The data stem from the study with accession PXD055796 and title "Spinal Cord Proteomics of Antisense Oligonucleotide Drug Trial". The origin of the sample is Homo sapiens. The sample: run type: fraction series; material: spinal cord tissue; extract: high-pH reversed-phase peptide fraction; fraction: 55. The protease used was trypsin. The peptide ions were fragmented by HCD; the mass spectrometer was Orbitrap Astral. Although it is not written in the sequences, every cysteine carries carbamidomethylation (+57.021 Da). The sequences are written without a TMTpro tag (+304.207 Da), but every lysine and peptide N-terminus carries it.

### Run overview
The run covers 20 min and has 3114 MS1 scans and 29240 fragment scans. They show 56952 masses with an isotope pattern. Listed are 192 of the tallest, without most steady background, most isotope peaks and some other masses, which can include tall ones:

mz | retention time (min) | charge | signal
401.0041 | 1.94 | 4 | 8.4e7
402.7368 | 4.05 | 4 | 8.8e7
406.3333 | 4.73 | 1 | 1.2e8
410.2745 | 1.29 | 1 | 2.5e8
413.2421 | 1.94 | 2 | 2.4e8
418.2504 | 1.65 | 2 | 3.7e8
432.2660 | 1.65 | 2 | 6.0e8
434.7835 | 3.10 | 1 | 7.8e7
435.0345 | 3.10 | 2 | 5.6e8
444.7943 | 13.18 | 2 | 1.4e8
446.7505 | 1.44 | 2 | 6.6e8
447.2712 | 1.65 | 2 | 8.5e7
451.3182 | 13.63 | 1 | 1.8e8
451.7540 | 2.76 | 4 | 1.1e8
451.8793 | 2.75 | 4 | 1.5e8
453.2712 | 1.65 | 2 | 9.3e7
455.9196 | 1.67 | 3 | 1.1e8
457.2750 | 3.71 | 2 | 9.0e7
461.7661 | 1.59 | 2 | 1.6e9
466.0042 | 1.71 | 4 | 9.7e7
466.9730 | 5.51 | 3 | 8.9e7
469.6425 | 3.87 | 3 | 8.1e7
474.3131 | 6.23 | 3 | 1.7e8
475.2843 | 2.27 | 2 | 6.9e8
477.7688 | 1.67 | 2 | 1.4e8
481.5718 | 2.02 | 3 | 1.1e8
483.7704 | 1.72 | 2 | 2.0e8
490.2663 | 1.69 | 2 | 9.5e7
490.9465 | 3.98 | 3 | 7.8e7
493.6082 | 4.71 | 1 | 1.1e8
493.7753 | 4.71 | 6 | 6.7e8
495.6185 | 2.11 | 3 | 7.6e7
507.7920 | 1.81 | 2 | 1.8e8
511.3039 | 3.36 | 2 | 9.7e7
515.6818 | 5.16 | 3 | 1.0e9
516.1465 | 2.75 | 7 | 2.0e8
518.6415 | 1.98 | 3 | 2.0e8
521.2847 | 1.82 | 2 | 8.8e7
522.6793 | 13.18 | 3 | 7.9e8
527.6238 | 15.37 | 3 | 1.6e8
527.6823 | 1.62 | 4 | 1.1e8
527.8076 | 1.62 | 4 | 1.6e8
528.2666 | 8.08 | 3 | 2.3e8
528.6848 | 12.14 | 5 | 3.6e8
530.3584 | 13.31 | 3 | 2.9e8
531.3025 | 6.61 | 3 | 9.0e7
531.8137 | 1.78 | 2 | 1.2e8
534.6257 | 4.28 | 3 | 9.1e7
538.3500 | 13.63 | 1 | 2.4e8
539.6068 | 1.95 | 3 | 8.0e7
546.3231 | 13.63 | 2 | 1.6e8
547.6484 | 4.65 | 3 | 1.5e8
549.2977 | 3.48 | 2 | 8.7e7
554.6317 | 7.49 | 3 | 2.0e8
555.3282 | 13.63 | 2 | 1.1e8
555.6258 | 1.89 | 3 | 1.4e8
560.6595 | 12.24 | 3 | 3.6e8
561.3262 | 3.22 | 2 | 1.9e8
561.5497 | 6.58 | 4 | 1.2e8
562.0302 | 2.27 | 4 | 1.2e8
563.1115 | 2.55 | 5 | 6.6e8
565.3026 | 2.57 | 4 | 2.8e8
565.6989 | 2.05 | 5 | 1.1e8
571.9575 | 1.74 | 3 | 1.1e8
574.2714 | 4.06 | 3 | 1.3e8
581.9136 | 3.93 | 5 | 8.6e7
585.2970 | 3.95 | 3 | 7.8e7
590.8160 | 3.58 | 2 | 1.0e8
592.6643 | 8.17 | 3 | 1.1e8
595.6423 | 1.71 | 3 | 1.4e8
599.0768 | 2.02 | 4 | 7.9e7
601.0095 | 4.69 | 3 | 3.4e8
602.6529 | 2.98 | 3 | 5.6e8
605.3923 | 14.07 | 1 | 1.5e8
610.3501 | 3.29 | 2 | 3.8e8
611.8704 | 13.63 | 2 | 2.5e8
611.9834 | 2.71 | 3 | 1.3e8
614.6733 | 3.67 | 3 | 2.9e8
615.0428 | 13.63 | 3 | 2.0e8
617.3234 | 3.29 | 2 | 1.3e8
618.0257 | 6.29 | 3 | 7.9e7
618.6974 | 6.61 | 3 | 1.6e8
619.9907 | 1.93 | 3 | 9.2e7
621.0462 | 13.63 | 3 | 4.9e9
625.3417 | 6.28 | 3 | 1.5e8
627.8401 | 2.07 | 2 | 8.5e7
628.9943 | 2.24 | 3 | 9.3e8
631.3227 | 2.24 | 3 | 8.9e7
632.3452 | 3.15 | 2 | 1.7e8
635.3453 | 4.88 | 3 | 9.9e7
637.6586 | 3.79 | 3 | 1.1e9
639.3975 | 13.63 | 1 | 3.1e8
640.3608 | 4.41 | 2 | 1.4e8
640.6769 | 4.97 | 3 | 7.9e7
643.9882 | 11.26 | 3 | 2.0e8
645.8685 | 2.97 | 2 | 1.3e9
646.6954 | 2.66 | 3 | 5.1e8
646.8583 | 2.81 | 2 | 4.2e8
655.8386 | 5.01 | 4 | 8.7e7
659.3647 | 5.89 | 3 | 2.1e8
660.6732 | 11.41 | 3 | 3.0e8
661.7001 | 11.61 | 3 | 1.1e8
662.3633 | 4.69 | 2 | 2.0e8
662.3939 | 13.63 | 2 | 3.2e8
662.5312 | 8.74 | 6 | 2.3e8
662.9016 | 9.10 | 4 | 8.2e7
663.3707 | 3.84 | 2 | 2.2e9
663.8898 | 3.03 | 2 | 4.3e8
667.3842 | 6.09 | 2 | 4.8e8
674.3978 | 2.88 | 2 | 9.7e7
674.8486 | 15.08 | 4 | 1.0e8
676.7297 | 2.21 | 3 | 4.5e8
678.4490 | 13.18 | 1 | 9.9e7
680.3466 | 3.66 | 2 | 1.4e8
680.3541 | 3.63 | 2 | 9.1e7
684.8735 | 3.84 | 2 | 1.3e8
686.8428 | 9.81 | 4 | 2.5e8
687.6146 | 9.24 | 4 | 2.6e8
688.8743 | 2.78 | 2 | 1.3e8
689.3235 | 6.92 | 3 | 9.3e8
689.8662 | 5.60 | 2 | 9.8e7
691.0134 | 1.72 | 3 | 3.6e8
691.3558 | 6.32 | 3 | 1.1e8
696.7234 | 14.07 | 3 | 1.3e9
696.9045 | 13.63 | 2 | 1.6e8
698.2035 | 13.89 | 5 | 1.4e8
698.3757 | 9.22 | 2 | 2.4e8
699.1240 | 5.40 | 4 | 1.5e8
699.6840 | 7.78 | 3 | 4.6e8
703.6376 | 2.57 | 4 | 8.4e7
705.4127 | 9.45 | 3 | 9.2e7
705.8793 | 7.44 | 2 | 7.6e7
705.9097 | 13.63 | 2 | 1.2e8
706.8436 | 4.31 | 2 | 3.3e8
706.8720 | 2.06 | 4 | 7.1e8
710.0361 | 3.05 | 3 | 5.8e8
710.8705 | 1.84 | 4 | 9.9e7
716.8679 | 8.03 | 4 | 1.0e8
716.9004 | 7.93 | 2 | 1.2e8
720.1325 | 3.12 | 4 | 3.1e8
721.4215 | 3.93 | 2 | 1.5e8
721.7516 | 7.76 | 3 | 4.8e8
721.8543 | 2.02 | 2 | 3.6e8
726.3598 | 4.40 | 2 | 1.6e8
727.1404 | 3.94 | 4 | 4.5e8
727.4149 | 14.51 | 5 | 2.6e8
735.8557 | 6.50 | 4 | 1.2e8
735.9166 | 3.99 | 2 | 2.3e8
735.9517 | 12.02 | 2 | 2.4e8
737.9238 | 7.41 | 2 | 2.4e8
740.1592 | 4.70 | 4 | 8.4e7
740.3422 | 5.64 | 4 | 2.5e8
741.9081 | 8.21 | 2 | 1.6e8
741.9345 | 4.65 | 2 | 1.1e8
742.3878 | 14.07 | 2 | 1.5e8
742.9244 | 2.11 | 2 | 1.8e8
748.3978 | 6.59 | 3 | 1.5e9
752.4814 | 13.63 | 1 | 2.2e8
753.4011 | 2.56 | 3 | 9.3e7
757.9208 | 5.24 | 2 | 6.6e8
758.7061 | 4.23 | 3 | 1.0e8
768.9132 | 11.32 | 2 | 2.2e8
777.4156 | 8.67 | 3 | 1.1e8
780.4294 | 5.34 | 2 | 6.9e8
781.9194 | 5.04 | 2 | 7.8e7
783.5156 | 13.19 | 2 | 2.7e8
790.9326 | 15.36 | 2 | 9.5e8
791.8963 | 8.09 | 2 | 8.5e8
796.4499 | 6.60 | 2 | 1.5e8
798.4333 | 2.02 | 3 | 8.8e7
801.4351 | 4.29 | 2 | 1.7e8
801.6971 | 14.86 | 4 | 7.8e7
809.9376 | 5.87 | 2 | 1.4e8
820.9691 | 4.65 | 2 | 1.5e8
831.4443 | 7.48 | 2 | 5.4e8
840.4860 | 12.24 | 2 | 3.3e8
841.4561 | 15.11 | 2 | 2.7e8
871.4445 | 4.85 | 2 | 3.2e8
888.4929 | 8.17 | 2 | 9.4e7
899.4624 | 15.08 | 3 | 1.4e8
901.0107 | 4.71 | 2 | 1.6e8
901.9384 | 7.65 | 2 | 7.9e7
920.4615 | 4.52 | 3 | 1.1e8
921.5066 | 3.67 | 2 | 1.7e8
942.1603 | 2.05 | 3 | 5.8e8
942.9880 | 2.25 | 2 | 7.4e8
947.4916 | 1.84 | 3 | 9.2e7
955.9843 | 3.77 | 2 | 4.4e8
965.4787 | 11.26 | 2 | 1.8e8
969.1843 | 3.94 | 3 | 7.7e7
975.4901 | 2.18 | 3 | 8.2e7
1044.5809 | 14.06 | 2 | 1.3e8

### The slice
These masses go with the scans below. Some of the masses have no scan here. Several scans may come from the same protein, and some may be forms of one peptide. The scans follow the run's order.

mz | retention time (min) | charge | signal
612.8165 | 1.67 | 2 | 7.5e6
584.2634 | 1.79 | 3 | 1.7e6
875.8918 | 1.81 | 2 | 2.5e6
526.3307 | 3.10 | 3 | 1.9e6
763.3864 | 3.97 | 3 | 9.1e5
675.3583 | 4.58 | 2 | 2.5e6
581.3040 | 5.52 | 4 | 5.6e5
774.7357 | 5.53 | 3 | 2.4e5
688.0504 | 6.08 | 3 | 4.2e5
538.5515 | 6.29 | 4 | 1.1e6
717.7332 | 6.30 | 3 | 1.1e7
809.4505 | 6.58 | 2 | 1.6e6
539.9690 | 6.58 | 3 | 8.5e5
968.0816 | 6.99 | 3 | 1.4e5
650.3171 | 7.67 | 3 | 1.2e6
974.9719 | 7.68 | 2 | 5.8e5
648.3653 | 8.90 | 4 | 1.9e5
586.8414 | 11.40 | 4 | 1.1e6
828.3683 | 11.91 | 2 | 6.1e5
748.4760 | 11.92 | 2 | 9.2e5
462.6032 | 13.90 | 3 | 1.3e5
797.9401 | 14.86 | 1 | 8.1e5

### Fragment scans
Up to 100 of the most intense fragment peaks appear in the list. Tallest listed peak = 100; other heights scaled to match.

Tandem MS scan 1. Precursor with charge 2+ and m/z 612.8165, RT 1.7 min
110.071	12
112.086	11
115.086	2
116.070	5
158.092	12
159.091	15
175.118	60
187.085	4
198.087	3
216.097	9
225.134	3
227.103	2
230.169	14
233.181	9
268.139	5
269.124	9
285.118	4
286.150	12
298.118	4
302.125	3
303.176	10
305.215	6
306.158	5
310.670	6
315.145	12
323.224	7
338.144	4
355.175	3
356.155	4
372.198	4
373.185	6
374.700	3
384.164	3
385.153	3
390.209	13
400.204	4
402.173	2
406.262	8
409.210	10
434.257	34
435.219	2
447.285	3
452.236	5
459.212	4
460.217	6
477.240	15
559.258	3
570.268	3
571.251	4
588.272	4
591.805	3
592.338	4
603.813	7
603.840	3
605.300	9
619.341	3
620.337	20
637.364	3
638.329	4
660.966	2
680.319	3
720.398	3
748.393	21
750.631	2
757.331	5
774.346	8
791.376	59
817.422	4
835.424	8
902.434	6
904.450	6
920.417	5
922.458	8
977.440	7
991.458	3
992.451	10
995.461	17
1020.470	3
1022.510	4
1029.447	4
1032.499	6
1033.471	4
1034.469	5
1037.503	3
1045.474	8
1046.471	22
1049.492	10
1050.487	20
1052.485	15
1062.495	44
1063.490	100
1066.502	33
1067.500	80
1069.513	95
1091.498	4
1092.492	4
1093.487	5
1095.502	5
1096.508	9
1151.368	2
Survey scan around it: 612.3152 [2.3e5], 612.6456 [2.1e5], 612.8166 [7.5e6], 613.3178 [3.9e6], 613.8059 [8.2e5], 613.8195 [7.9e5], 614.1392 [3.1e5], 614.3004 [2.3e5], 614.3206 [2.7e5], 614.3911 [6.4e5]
Ions assigned: 112.086 is imm R-NH3, 158.092 is y1-NH3, 159.091 is imm W, 175.118 is y1, 286.150 is y2-NH3, 303.176 is y2, 305.215 is cleaved tag, 372.198 is y3-H2O, 373.185 is y3-NH3, 384.164 is int. WQS-H2O, 390.209 is y3, 402.173 is int. WQS, 406.262 is a1, 434.257 is b1, 460.217 is y4-NH3, 477.240 is y4, 588.272 is y5-NH3, 592.338 is a2, 603.813 is precursor-H2O++, 605.300 is y5, 620.337 is b2, 720.398 is a3, 748.393 is b3, 774.346 is y6-NH3, 791.376 is y6, 817.422 is b4-H2O, 835.424 is b4, 904.450 is b5-H2O, 922.458 is b5, 1032.499 is b6-H2O
Putative IDs:
1. EWQSSQR, 0.99

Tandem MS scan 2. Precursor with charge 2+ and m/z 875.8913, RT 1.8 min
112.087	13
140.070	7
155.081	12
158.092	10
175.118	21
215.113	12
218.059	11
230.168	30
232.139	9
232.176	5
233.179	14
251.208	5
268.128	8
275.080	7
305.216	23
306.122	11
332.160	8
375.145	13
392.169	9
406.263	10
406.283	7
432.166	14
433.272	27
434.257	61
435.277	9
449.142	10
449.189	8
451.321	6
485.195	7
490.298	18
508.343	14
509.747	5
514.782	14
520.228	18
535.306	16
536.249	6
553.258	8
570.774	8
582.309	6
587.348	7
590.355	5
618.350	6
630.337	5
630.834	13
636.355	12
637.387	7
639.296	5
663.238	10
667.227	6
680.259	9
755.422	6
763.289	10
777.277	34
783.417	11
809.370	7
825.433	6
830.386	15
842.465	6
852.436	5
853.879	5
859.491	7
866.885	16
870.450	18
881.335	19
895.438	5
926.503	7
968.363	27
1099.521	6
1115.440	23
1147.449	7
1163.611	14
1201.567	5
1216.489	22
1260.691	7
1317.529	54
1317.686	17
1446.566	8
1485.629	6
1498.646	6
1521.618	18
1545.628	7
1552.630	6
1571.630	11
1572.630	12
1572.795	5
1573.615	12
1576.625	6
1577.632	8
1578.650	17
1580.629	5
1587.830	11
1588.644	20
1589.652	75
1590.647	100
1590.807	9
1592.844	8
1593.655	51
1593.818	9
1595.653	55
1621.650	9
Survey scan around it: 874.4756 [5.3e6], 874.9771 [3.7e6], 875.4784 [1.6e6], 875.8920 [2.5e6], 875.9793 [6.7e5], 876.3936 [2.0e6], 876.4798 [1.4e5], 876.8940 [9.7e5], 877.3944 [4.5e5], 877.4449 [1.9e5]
Ions assigned: 112.087 is imm R-NH3, 158.092 is y1-NH3, 175.118 is y1, 215.113 is y2-NH3, 232.139 is y2, 275.080 is int. GCG, 305.216 is cleaved tag, 375.145 is y3-NH3, 392.169 is y3, 406.263 is a1, 432.166 is y4-NH3, 434.257 is b1, 449.142 is int. SSNC, 449.189 is y4, 520.228 is y5, 535.306 is b2, 618.350 is b3-H2O, 636.355 is b3, 663.238 is y6-NH3, 680.259 is y6, 755.422 is a4, 777.277 is y7-NH3, 783.417 is b4, 852.436 is b5-H2O, 866.885 is precursor-H2O++, 870.450 is b5, 881.335 is y8, 968.363 is y9, 1115.440 is y10, 1216.489 is y11, 1317.529 is y12
Putative IDs:
1. ETTFSSNCAGCGR, 0.99

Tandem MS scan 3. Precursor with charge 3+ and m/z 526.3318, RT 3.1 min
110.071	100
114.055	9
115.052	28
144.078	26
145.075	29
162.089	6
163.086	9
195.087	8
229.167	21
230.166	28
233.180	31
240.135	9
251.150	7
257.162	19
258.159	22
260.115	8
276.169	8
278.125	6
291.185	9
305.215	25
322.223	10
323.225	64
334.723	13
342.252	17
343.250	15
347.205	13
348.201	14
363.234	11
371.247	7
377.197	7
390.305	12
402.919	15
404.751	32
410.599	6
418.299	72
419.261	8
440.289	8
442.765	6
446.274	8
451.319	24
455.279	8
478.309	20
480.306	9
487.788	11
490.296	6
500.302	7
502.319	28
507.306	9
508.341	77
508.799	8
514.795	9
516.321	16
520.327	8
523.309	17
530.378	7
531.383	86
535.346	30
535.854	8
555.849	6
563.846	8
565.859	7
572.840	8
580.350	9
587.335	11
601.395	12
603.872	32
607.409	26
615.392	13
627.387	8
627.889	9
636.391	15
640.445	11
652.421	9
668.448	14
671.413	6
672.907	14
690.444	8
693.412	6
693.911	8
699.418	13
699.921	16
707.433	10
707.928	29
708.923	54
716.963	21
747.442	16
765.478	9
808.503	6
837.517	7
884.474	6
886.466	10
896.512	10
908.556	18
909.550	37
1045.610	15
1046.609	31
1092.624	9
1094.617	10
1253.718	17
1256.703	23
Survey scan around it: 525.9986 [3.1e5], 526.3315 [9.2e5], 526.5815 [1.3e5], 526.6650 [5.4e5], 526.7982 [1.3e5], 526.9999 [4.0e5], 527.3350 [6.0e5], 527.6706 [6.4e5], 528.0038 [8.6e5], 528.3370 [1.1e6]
Ions assigned: 110.071 is imm H, 305.215 is cleaved tag, 334.723 is b3++, 390.305 is a1, 418.299 is b1, 419.261 is y4++, 514.795 is y6-NH3++, 520.327 is precursor-NH3+++, 523.309 is y6++, 531.383 is b2, 640.445 is a3, 668.448 is b3, 837.517 is y4, 908.556 is y5, 1045.610 is y6, 1046.609 is y6 iso1
Putative IDs:
1. LLHAETKR selected as M+1, 0.95

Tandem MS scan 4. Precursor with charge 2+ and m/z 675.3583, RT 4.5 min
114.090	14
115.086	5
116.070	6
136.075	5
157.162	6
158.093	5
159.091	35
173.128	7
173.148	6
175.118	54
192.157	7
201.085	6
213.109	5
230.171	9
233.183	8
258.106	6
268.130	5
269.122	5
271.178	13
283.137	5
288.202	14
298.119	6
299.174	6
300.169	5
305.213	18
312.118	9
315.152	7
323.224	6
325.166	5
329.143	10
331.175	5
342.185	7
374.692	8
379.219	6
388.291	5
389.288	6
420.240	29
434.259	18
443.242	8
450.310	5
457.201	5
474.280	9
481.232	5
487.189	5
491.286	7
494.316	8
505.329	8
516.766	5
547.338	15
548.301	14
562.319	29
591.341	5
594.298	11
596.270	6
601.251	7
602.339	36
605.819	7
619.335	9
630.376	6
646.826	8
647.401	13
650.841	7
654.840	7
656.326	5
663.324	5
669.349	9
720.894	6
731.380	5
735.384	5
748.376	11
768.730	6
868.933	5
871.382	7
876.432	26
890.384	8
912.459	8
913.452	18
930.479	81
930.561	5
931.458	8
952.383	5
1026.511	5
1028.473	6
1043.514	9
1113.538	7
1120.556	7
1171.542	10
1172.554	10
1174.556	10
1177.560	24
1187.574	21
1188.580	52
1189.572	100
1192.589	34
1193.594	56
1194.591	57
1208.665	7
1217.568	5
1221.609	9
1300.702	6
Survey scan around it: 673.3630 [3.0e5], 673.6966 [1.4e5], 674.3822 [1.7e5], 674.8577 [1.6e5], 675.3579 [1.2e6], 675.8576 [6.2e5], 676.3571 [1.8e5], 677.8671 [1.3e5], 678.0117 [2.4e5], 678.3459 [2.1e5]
Ions assigned: 158.093 is y1-NH3, 159.091 is imm W, 175.118 is y1, 271.178 is y2-NH3, 288.202 is y2, 305.213 is cleaved tag, 329.143 is int. QAE, 420.240 is b1, 457.201 is int. QAEQ, 474.280 is y3, 548.301 is b2, 591.341 is a3, 602.339 is y4, 619.335 is b3, 731.380 is y5, 748.376 is b4, 876.432 is b5, 912.459 is y7-H2O, 913.452 is y7-NH3, 930.479 is y7
Putative IDs:
1. DQAEQWLR, 0.99

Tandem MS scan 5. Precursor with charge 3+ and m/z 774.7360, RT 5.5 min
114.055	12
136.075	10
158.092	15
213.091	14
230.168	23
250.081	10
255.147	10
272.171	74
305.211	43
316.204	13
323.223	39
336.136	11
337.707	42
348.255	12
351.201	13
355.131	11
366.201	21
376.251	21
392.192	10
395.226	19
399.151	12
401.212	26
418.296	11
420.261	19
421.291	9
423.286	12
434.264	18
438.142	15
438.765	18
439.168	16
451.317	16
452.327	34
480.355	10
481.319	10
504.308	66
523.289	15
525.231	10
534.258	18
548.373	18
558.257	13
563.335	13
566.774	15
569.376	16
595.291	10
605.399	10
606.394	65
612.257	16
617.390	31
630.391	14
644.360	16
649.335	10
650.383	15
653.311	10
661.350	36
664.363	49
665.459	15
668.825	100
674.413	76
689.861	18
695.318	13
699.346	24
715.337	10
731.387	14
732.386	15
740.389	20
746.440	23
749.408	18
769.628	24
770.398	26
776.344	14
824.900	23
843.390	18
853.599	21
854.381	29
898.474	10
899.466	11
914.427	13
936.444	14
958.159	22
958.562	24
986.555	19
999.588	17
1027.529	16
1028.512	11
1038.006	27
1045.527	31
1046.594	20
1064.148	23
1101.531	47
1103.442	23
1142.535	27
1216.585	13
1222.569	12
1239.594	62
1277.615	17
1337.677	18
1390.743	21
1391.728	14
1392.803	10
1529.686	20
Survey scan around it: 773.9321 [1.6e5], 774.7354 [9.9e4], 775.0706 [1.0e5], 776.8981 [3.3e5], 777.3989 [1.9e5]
Ions assigned: 158.092 is y1-NH3, 255.147 is y2-NH3, 272.171 is y2, 305.211 is cleaved tag, 348.255 is a1, 376.251 is b1, 401.212 is y3, 504.308 is b2, 617.390 is b3, 668.825 is y12++, 674.413 is b4, 715.337 is y6, 824.900 is y15++, 843.390 is y7, 914.427 is y8, 958.562 is a7, 986.555 is b7, 1142.535 is y10, 1222.569 is y11-NH3, 1239.594 is y11, 1390.743 is b11-H2O, 1391.728 is b11-NH3
Putative IDs:
1. AQLGPSQPPDLAQAQDEPR, 0.99

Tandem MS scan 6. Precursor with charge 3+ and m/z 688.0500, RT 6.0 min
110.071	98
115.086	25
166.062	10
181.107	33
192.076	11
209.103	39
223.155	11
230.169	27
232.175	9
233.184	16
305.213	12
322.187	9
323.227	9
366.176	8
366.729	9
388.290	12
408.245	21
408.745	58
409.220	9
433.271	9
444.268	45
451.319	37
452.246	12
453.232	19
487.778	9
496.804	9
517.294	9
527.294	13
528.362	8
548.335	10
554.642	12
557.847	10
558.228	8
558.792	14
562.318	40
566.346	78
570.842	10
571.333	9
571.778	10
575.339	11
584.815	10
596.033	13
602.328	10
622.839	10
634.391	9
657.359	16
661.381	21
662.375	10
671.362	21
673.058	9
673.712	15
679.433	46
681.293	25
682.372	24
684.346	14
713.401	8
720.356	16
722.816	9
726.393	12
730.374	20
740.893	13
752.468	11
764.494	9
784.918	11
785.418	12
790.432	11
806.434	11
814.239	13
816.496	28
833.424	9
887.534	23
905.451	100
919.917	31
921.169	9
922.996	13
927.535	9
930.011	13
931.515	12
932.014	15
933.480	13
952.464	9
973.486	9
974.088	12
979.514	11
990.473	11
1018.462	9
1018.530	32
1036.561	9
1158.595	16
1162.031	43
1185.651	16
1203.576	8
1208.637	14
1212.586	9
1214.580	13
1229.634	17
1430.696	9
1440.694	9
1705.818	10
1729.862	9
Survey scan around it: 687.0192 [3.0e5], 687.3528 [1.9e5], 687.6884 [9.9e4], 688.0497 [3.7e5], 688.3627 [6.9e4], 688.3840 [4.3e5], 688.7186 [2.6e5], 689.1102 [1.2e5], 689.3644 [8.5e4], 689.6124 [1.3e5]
Ions assigned: 110.071 is imm H, 305.213 is cleaved tag, 322.187 is int. AHI, 366.176 is int. HID, 408.745 is y4++, 433.271 is b2, 444.268 is y5++, 451.319 is y1, 548.335 is y2-H2O, 562.318 is b3, 566.346 is y2, 661.381 is b4, 679.433 is y3, 790.432 is b5, 806.434 is y11-NH3++, 816.496 is y4, 887.534 is y5, 905.451 is b6, 1018.530 is b7
Putative IDs:
1. GAEVEDLRAHIDK selected as M+1, 0.90

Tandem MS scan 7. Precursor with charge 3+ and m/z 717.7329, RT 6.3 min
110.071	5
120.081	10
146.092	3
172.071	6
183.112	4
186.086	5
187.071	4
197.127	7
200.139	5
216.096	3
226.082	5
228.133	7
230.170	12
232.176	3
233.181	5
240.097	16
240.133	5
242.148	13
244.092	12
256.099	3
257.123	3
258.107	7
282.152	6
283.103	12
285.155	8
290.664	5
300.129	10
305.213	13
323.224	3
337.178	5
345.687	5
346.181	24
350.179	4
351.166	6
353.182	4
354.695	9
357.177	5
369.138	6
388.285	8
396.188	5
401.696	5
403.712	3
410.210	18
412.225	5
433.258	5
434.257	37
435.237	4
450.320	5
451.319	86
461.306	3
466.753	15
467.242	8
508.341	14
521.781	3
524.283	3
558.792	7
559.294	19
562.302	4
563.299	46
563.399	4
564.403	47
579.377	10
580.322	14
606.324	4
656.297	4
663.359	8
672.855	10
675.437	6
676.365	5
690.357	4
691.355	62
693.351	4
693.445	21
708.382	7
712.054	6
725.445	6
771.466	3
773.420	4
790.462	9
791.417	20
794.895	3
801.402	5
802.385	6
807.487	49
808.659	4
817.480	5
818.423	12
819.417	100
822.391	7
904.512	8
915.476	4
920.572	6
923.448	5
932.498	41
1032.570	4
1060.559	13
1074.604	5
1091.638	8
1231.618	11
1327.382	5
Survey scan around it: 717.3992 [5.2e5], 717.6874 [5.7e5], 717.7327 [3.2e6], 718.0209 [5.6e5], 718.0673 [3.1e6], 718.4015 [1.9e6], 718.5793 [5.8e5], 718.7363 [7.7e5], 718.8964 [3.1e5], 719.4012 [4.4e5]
Ions assigned: 172.071 is int. GN, 186.086 is int. QG, 200.139 is int. NI-CO, 216.096 is int. NE-CO, 226.082 is int. NE-H2O, 228.133 is int. NI, 240.097 is int. EQ-H2O, 242.148 is int. QL, 244.092 is int. NE, 257.123 is int. QQ, 258.107 is int. EQ, 285.155 is int. GNI, 300.129 is int. QGN, 305.213 is cleaved tag, 357.177 is int. INE, 434.257 is b1, 451.319 is y1, 563.299 is b2, 564.403 is y2, 663.359 is a3, 675.437 is y3-H2O, 691.355 is b3, 693.445 is y3, 712.054 is precursor-NH3+++, 790.462 is y4-NH3, 791.417 is a4, 801.402 is b4-H2O, 802.385 is b4-NH3, 807.487 is y4, 819.417 is b4, 915.476 is b5-NH3, 920.572 is y5, 932.498 is b5, 1060.559 is b6, 1074.604 is y7-NH3, 1091.638 is y7, 1231.618 is b8
Putative IDs:
1. EEQQLQGNINELK, 0.99

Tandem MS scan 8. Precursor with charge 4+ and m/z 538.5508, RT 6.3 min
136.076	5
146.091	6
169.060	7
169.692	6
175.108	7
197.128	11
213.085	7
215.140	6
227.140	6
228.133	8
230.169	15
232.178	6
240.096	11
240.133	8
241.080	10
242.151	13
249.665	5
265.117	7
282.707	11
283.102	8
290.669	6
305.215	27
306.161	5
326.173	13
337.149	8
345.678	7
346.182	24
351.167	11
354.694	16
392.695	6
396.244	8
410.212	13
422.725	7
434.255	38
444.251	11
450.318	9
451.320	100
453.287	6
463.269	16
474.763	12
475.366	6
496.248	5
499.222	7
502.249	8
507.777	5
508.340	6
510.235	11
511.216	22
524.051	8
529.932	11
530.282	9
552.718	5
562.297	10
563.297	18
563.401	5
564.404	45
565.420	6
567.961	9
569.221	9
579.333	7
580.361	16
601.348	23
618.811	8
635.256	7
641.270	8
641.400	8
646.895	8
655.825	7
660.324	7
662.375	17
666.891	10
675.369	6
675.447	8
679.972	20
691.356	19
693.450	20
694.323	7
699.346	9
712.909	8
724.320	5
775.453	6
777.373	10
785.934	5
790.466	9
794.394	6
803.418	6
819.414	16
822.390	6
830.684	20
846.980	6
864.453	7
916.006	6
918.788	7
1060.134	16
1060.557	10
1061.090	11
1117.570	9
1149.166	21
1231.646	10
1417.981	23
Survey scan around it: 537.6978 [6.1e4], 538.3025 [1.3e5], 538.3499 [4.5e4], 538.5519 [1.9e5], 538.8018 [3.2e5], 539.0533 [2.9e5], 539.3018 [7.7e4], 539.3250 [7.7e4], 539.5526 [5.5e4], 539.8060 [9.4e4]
Same neutral mass as scan 7, at another charge and at about the same time. The peaks in common include that scan's b1, b2, b3, b4, b6, y1, y2 and y3.
Ions assigned: 282.707 is y2++, 305.215 is cleaved tag, 434.255 is b1, 451.320 is y1, 563.297 is b2, 564.404 is y2, 601.348 is y8-H2O++, 666.891 is y9++, 675.447 is y3-H2O, 691.356 is b3, 693.450 is y3, 785.934 is y11-H2O++, 790.466 is y4-NH3, 819.414 is b4, 1060.557 is b6, 1117.570 is b7
Putative IDs:
1. EEQQLQGNINELK, 0.99

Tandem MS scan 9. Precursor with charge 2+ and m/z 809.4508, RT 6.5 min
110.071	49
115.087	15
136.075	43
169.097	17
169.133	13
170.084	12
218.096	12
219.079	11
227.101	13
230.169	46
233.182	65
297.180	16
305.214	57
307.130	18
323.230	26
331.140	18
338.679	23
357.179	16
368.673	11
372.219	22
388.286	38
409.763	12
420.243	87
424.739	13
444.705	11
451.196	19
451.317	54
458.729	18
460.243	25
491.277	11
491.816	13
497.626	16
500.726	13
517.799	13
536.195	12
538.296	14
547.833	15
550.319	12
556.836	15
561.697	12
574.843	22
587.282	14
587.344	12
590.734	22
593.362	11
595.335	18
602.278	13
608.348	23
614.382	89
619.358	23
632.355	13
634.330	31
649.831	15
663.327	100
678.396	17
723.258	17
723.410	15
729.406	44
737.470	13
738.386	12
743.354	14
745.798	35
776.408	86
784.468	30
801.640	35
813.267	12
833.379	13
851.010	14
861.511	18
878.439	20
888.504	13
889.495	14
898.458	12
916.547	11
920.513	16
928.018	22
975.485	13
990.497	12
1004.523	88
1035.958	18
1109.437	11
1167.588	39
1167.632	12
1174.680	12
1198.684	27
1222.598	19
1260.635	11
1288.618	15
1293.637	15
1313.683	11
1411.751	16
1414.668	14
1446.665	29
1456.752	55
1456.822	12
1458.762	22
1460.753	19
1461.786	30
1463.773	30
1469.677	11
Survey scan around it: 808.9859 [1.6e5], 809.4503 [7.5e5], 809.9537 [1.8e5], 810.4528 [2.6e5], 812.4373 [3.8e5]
Ions assigned: 136.075 is imm Y, 305.214 is cleaved tag, 357.179 is int. NEI, 420.243 is b1, 451.317 is y1, 614.382 is y2, 663.327 is b3, 729.406 is y3, 776.408 is b4, 889.495 is b5, 1004.523 is b6, 1167.588 is b7, 1198.684 is y7
Putative IDs:
1. DNEILDYK, 0.98

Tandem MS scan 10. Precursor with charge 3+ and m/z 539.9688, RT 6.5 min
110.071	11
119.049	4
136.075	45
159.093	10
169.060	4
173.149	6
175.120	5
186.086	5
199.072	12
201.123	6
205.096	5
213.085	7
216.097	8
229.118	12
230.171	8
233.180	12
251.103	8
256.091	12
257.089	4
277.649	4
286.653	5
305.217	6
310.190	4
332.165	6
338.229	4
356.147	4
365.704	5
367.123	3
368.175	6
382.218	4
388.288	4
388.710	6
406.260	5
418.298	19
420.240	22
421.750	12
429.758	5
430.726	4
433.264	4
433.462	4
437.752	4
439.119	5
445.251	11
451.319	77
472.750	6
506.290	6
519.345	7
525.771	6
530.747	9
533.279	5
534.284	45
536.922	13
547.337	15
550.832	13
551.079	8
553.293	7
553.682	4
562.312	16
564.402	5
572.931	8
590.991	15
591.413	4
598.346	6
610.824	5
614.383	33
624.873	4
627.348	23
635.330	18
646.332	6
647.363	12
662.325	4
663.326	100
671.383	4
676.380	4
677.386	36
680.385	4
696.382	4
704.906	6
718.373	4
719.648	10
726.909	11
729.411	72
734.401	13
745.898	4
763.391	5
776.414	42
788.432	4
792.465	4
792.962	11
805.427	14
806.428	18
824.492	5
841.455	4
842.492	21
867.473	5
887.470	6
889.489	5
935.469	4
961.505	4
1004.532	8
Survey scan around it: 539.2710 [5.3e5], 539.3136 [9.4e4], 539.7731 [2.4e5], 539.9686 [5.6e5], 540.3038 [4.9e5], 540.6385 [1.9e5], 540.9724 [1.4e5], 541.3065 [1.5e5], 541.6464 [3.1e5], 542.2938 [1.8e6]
The same neutral mass as scan 9, at another charge and at about the same time. Shared peaks include that scan's b1, b3, b4, b5, y1, y2 and y3.
Ions assigned: 136.075 is imm Y, 201.123 is int. LD-CO, 229.118 is int. LD, 420.240 is b1, 421.750 is y4++, 451.319 is y1, 506.290 is a2, 534.284 is b2, 614.383 is y2, 635.330 is a3, 663.326 is b3, 729.411 is y3, 776.414 is b4, 842.492 is y4, 889.489 is b5
Putative IDs:
1. DNEILDYK, 0.99

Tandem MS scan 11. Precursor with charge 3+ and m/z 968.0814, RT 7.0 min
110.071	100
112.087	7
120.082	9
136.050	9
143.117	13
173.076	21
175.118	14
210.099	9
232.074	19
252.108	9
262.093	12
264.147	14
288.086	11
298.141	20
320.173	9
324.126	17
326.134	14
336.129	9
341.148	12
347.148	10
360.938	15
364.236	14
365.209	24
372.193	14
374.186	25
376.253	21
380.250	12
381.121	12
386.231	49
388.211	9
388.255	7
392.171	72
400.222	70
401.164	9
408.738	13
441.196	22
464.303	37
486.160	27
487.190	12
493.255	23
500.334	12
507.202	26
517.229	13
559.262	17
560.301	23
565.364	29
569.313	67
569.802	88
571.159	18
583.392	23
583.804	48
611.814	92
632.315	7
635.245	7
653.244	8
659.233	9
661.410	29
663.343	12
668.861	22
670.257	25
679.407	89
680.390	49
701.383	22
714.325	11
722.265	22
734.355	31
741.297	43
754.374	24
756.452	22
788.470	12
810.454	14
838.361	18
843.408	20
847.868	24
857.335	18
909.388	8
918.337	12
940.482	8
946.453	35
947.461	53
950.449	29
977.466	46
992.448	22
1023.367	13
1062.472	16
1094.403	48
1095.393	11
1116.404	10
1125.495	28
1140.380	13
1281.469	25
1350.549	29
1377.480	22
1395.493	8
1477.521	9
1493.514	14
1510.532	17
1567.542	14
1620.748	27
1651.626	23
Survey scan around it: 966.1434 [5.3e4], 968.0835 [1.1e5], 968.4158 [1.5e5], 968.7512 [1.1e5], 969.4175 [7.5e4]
Ions assigned: 110.071 is imm H, 112.087 is imm R-NH3, 120.082 is imm F, 175.118 is y1, 392.171 is y3, 400.222 is b4-NH3++, 401.164 is int. IGDD, 408.738 is b4++, 487.190 is int. HEGY, 493.255 is b6-NH3++, 507.202 is y4, 565.364 is b2, 611.814 is b8++, 653.244 is y5-NH3, 661.410 is b3-H2O, 670.257 is y5, 679.407 is b3, 741.297 is y6, 754.374 is b11++, 992.448 is b15-H2O++, 1377.480 is y11-H2O, 1395.493 is y11, 1493.514 is y12-NH3, 1510.532 is y12, 1567.542 is y13
Putative IDs:
1. FLNHEGYGIGDDEYSCAYDGCR, 0.99

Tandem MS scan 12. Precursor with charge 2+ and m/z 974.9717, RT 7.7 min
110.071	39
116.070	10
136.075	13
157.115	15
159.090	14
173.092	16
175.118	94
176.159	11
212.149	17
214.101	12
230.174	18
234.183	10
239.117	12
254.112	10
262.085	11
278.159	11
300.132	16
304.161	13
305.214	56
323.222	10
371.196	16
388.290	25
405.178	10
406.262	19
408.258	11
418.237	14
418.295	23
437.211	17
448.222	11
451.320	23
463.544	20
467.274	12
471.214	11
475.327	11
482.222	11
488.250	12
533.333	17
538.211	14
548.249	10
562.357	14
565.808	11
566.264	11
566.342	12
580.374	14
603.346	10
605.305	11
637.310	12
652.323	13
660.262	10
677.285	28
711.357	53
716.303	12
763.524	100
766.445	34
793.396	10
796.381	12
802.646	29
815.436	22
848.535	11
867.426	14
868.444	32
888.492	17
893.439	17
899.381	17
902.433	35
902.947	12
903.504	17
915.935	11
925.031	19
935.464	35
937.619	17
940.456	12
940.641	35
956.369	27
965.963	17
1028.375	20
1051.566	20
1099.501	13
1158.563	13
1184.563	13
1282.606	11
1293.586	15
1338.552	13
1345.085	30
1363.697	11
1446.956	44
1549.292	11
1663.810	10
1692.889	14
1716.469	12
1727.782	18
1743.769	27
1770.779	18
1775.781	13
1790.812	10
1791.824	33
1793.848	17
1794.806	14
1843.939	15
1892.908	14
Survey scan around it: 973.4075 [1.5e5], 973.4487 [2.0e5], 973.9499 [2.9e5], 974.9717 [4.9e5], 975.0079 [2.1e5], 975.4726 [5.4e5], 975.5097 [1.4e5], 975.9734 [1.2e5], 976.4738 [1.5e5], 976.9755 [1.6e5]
Ions assigned: 175.118 is y1, 305.214 is cleaved tag, 406.262 is b1, 437.211 is y3, 548.249 is y4-H2O, 566.264 is y4, 677.285 is y5-NH3, 796.381 is b4, 867.426 is b5, 935.464 is y7, 965.963 is precursor-H2O++, 1282.606 is y10
Putative IDs:
1. TTCEAFQLQEFDR, 0.90

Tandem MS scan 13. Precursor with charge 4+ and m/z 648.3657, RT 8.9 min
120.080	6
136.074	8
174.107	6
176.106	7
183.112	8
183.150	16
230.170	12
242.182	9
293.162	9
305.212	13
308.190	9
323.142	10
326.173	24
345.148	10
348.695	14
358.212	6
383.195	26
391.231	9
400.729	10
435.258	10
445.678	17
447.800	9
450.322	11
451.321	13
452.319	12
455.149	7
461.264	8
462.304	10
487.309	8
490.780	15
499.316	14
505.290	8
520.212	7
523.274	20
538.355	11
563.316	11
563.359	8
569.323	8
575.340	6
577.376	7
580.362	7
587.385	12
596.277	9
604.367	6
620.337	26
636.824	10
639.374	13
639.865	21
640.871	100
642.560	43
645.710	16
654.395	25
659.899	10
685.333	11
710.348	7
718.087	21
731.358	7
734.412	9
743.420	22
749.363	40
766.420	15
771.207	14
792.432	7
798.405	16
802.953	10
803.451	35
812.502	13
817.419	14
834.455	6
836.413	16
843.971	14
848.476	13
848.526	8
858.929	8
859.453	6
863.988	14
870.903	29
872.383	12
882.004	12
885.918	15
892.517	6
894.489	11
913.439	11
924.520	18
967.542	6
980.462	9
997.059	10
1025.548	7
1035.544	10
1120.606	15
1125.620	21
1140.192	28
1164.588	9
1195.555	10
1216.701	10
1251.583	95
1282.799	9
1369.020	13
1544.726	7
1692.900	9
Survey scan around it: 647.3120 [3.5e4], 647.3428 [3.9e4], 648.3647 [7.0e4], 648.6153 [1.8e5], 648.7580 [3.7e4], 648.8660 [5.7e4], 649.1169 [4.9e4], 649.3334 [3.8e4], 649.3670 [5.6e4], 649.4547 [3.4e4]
Ions assigned: 136.074 is imm Y, 305.212 is cleaved tag, 451.321 is y1, 505.290 is b2, 580.362 is y2, 640.871 is b6++, 731.358 is b4-H2O, 743.420 is y3, 749.363 is b4, 803.451 is b9++, 859.453 is b10-NH3++, 924.520 is b11++, 967.542 is y5-H2O
Putative IDs:
1. EADEVKPLDELYEK, 0.99

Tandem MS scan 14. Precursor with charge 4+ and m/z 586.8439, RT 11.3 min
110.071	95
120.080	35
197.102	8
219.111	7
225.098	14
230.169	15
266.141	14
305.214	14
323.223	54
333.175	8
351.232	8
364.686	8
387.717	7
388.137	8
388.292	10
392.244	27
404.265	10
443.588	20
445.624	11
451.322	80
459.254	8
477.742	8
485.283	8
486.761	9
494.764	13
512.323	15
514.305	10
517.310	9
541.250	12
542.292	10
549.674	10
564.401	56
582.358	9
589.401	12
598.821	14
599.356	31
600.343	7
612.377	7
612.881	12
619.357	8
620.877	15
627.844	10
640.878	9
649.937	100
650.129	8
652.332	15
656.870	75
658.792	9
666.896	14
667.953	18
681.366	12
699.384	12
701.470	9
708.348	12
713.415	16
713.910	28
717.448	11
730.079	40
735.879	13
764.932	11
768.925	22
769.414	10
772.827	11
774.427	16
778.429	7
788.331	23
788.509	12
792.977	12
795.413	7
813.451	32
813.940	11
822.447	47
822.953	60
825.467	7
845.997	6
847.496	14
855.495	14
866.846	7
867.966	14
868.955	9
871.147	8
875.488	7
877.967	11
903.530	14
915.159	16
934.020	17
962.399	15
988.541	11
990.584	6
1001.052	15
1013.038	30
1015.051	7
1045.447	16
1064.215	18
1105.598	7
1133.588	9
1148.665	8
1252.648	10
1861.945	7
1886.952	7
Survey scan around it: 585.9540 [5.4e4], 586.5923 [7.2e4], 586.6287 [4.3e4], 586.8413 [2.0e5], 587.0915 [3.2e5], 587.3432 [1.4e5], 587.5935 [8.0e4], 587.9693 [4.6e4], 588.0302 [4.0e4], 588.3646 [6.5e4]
Ions assigned: 110.071 is imm H, 120.080 is imm F, 305.214 is cleaved tag, 351.232 is y3++, 392.244 is b1, 451.322 is y1, 564.401 is y2, 701.470 is y3, 768.925 is y11++, 813.451 is b12-H2O++, 813.940 is b12-NH3++, 822.447 is b12++, 822.953 is b12++ iso1, 825.467 is y12++, 903.530 is y13++
Putative IDs:
1. SFRILAQITGTEHLK with a sodium ion in place of a proton (+21.982 Da) (unlocalised), 0.90

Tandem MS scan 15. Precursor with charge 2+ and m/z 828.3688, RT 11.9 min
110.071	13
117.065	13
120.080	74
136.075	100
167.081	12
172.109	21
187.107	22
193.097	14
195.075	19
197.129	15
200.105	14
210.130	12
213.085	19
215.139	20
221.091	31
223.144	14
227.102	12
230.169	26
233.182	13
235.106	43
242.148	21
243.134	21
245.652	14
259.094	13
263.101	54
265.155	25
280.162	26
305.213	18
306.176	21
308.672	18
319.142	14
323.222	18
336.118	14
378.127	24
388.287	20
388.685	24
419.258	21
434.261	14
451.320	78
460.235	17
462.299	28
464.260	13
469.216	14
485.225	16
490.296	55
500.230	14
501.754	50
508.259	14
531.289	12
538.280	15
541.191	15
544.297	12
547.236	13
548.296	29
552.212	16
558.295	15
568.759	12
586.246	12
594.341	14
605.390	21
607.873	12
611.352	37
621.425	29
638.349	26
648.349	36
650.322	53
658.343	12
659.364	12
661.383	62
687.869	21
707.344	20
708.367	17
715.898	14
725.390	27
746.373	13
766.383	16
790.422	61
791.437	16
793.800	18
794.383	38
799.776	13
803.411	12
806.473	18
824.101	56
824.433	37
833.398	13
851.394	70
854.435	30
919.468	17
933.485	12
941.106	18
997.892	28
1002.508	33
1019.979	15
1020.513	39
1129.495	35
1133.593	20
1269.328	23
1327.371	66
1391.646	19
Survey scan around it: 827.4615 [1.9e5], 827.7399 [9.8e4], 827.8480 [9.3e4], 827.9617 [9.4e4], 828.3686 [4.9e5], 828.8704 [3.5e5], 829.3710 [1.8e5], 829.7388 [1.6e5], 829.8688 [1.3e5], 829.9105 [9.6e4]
Ions assigned: 120.080 is imm F, 136.075 is imm Y, 265.155 is y2, 305.213 is cleaved tag, 336.118 is int. GYD, 378.127 is int. DFD, 419.258 is b1, 462.299 is a2, 490.296 is b2, 541.191 is int. YDFD, 650.322 is b3, 707.344 is b4, 766.383 is a5, 794.383 is b5, 833.398 is b6-H2O, 851.394 is b6, 1129.495 is b8
Putative IDs:
1. NACGSGYDFDVF, 0.99

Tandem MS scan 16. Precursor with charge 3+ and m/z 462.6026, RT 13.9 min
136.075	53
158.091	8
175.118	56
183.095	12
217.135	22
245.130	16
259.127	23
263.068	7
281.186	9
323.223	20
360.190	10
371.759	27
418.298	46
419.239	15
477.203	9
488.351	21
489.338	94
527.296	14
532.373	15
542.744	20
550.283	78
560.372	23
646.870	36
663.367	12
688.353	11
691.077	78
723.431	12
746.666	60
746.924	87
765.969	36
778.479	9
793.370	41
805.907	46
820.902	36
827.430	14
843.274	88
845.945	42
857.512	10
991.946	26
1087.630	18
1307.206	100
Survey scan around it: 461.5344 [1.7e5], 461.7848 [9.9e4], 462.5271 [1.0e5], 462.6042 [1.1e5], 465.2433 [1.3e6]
Ions assigned: 136.075 is imm Y, 158.091 is y1-NH3, 175.118 is y1, 418.298 is b1, 419.239 is y3, 489.338 is b2, 532.373 is a3, 550.283 is y4, 560.372 is b3, 663.367 is y5, 723.431 is b4
Putative IDs:
1. LAAYLMLMR, 0.99

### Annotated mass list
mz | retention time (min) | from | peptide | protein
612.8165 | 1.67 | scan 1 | EWQSSQR | EEA1
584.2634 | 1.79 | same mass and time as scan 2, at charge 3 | ETTFSSNCAGCGR | ABLIM1
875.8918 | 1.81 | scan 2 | ETTFSSNCAGCGR | ABLIM1
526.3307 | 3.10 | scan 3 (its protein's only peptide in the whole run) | LLHAETKR selected as M+1 | DLGAP2 (rests on one peptide)
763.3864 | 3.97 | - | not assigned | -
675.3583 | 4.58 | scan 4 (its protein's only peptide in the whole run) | DQAEQWLR | AFAP1L2 (rests on one peptide)
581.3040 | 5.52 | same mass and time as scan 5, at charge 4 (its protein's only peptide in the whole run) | AQLGPSQPPDLAQAQDEPR | PURA (rests on one peptide)
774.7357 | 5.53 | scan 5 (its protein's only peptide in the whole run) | AQLGPSQPPDLAQAQDEPR | PURA (rests on one peptide)
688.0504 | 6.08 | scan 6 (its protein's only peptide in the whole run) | GAEVEDLRAHIDK selected as M+1 | KIF1C (rests on one peptide)
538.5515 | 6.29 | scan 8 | EEQQLQGNINELK | EEA1
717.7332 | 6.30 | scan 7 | EEQQLQGNINELK | EEA1
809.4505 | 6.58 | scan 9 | DNEILDYK | ABLIM1
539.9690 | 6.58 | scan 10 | DNEILDYK | ABLIM1
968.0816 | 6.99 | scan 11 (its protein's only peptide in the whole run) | FLNHEGYGIGDDEYSCAYDGCR | RSPRY1 (rests on one peptide)
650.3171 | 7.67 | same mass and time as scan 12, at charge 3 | TTCEAFQLQEFDR | PSTPIP1
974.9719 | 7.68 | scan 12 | TTCEAFQLQEFDR | PSTPIP1
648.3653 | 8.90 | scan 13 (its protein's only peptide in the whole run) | EADEVKPLDELYEK | SCN8A (rests on one peptide)
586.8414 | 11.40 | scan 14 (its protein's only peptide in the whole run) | SFRILAQITGTEHLK with a sodium ion in place of a proton (+21.982 Da) (unlocalised) | PDLIM5 (rests on one peptide)
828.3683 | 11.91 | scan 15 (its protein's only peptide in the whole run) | NACGSGYDFDVF | NDUFV1 (rests on one peptide)
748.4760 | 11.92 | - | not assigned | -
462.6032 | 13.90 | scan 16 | LAAYLMLMR | APOB
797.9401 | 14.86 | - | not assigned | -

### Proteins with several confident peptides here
- Scans 1, 7 and 8: 2 peptides of Early endosome antigen 1 (EEA1, Q15075). These scans cover residues 953-965 and 1256-1262 of its 1411 residues.
- Scans 2, 9 and 10: 2 peptides of Actin-binding LIM protein 1 (ABLIM1, O14639). These scans cover residues 219-231 and 377-384 of its 778 residues.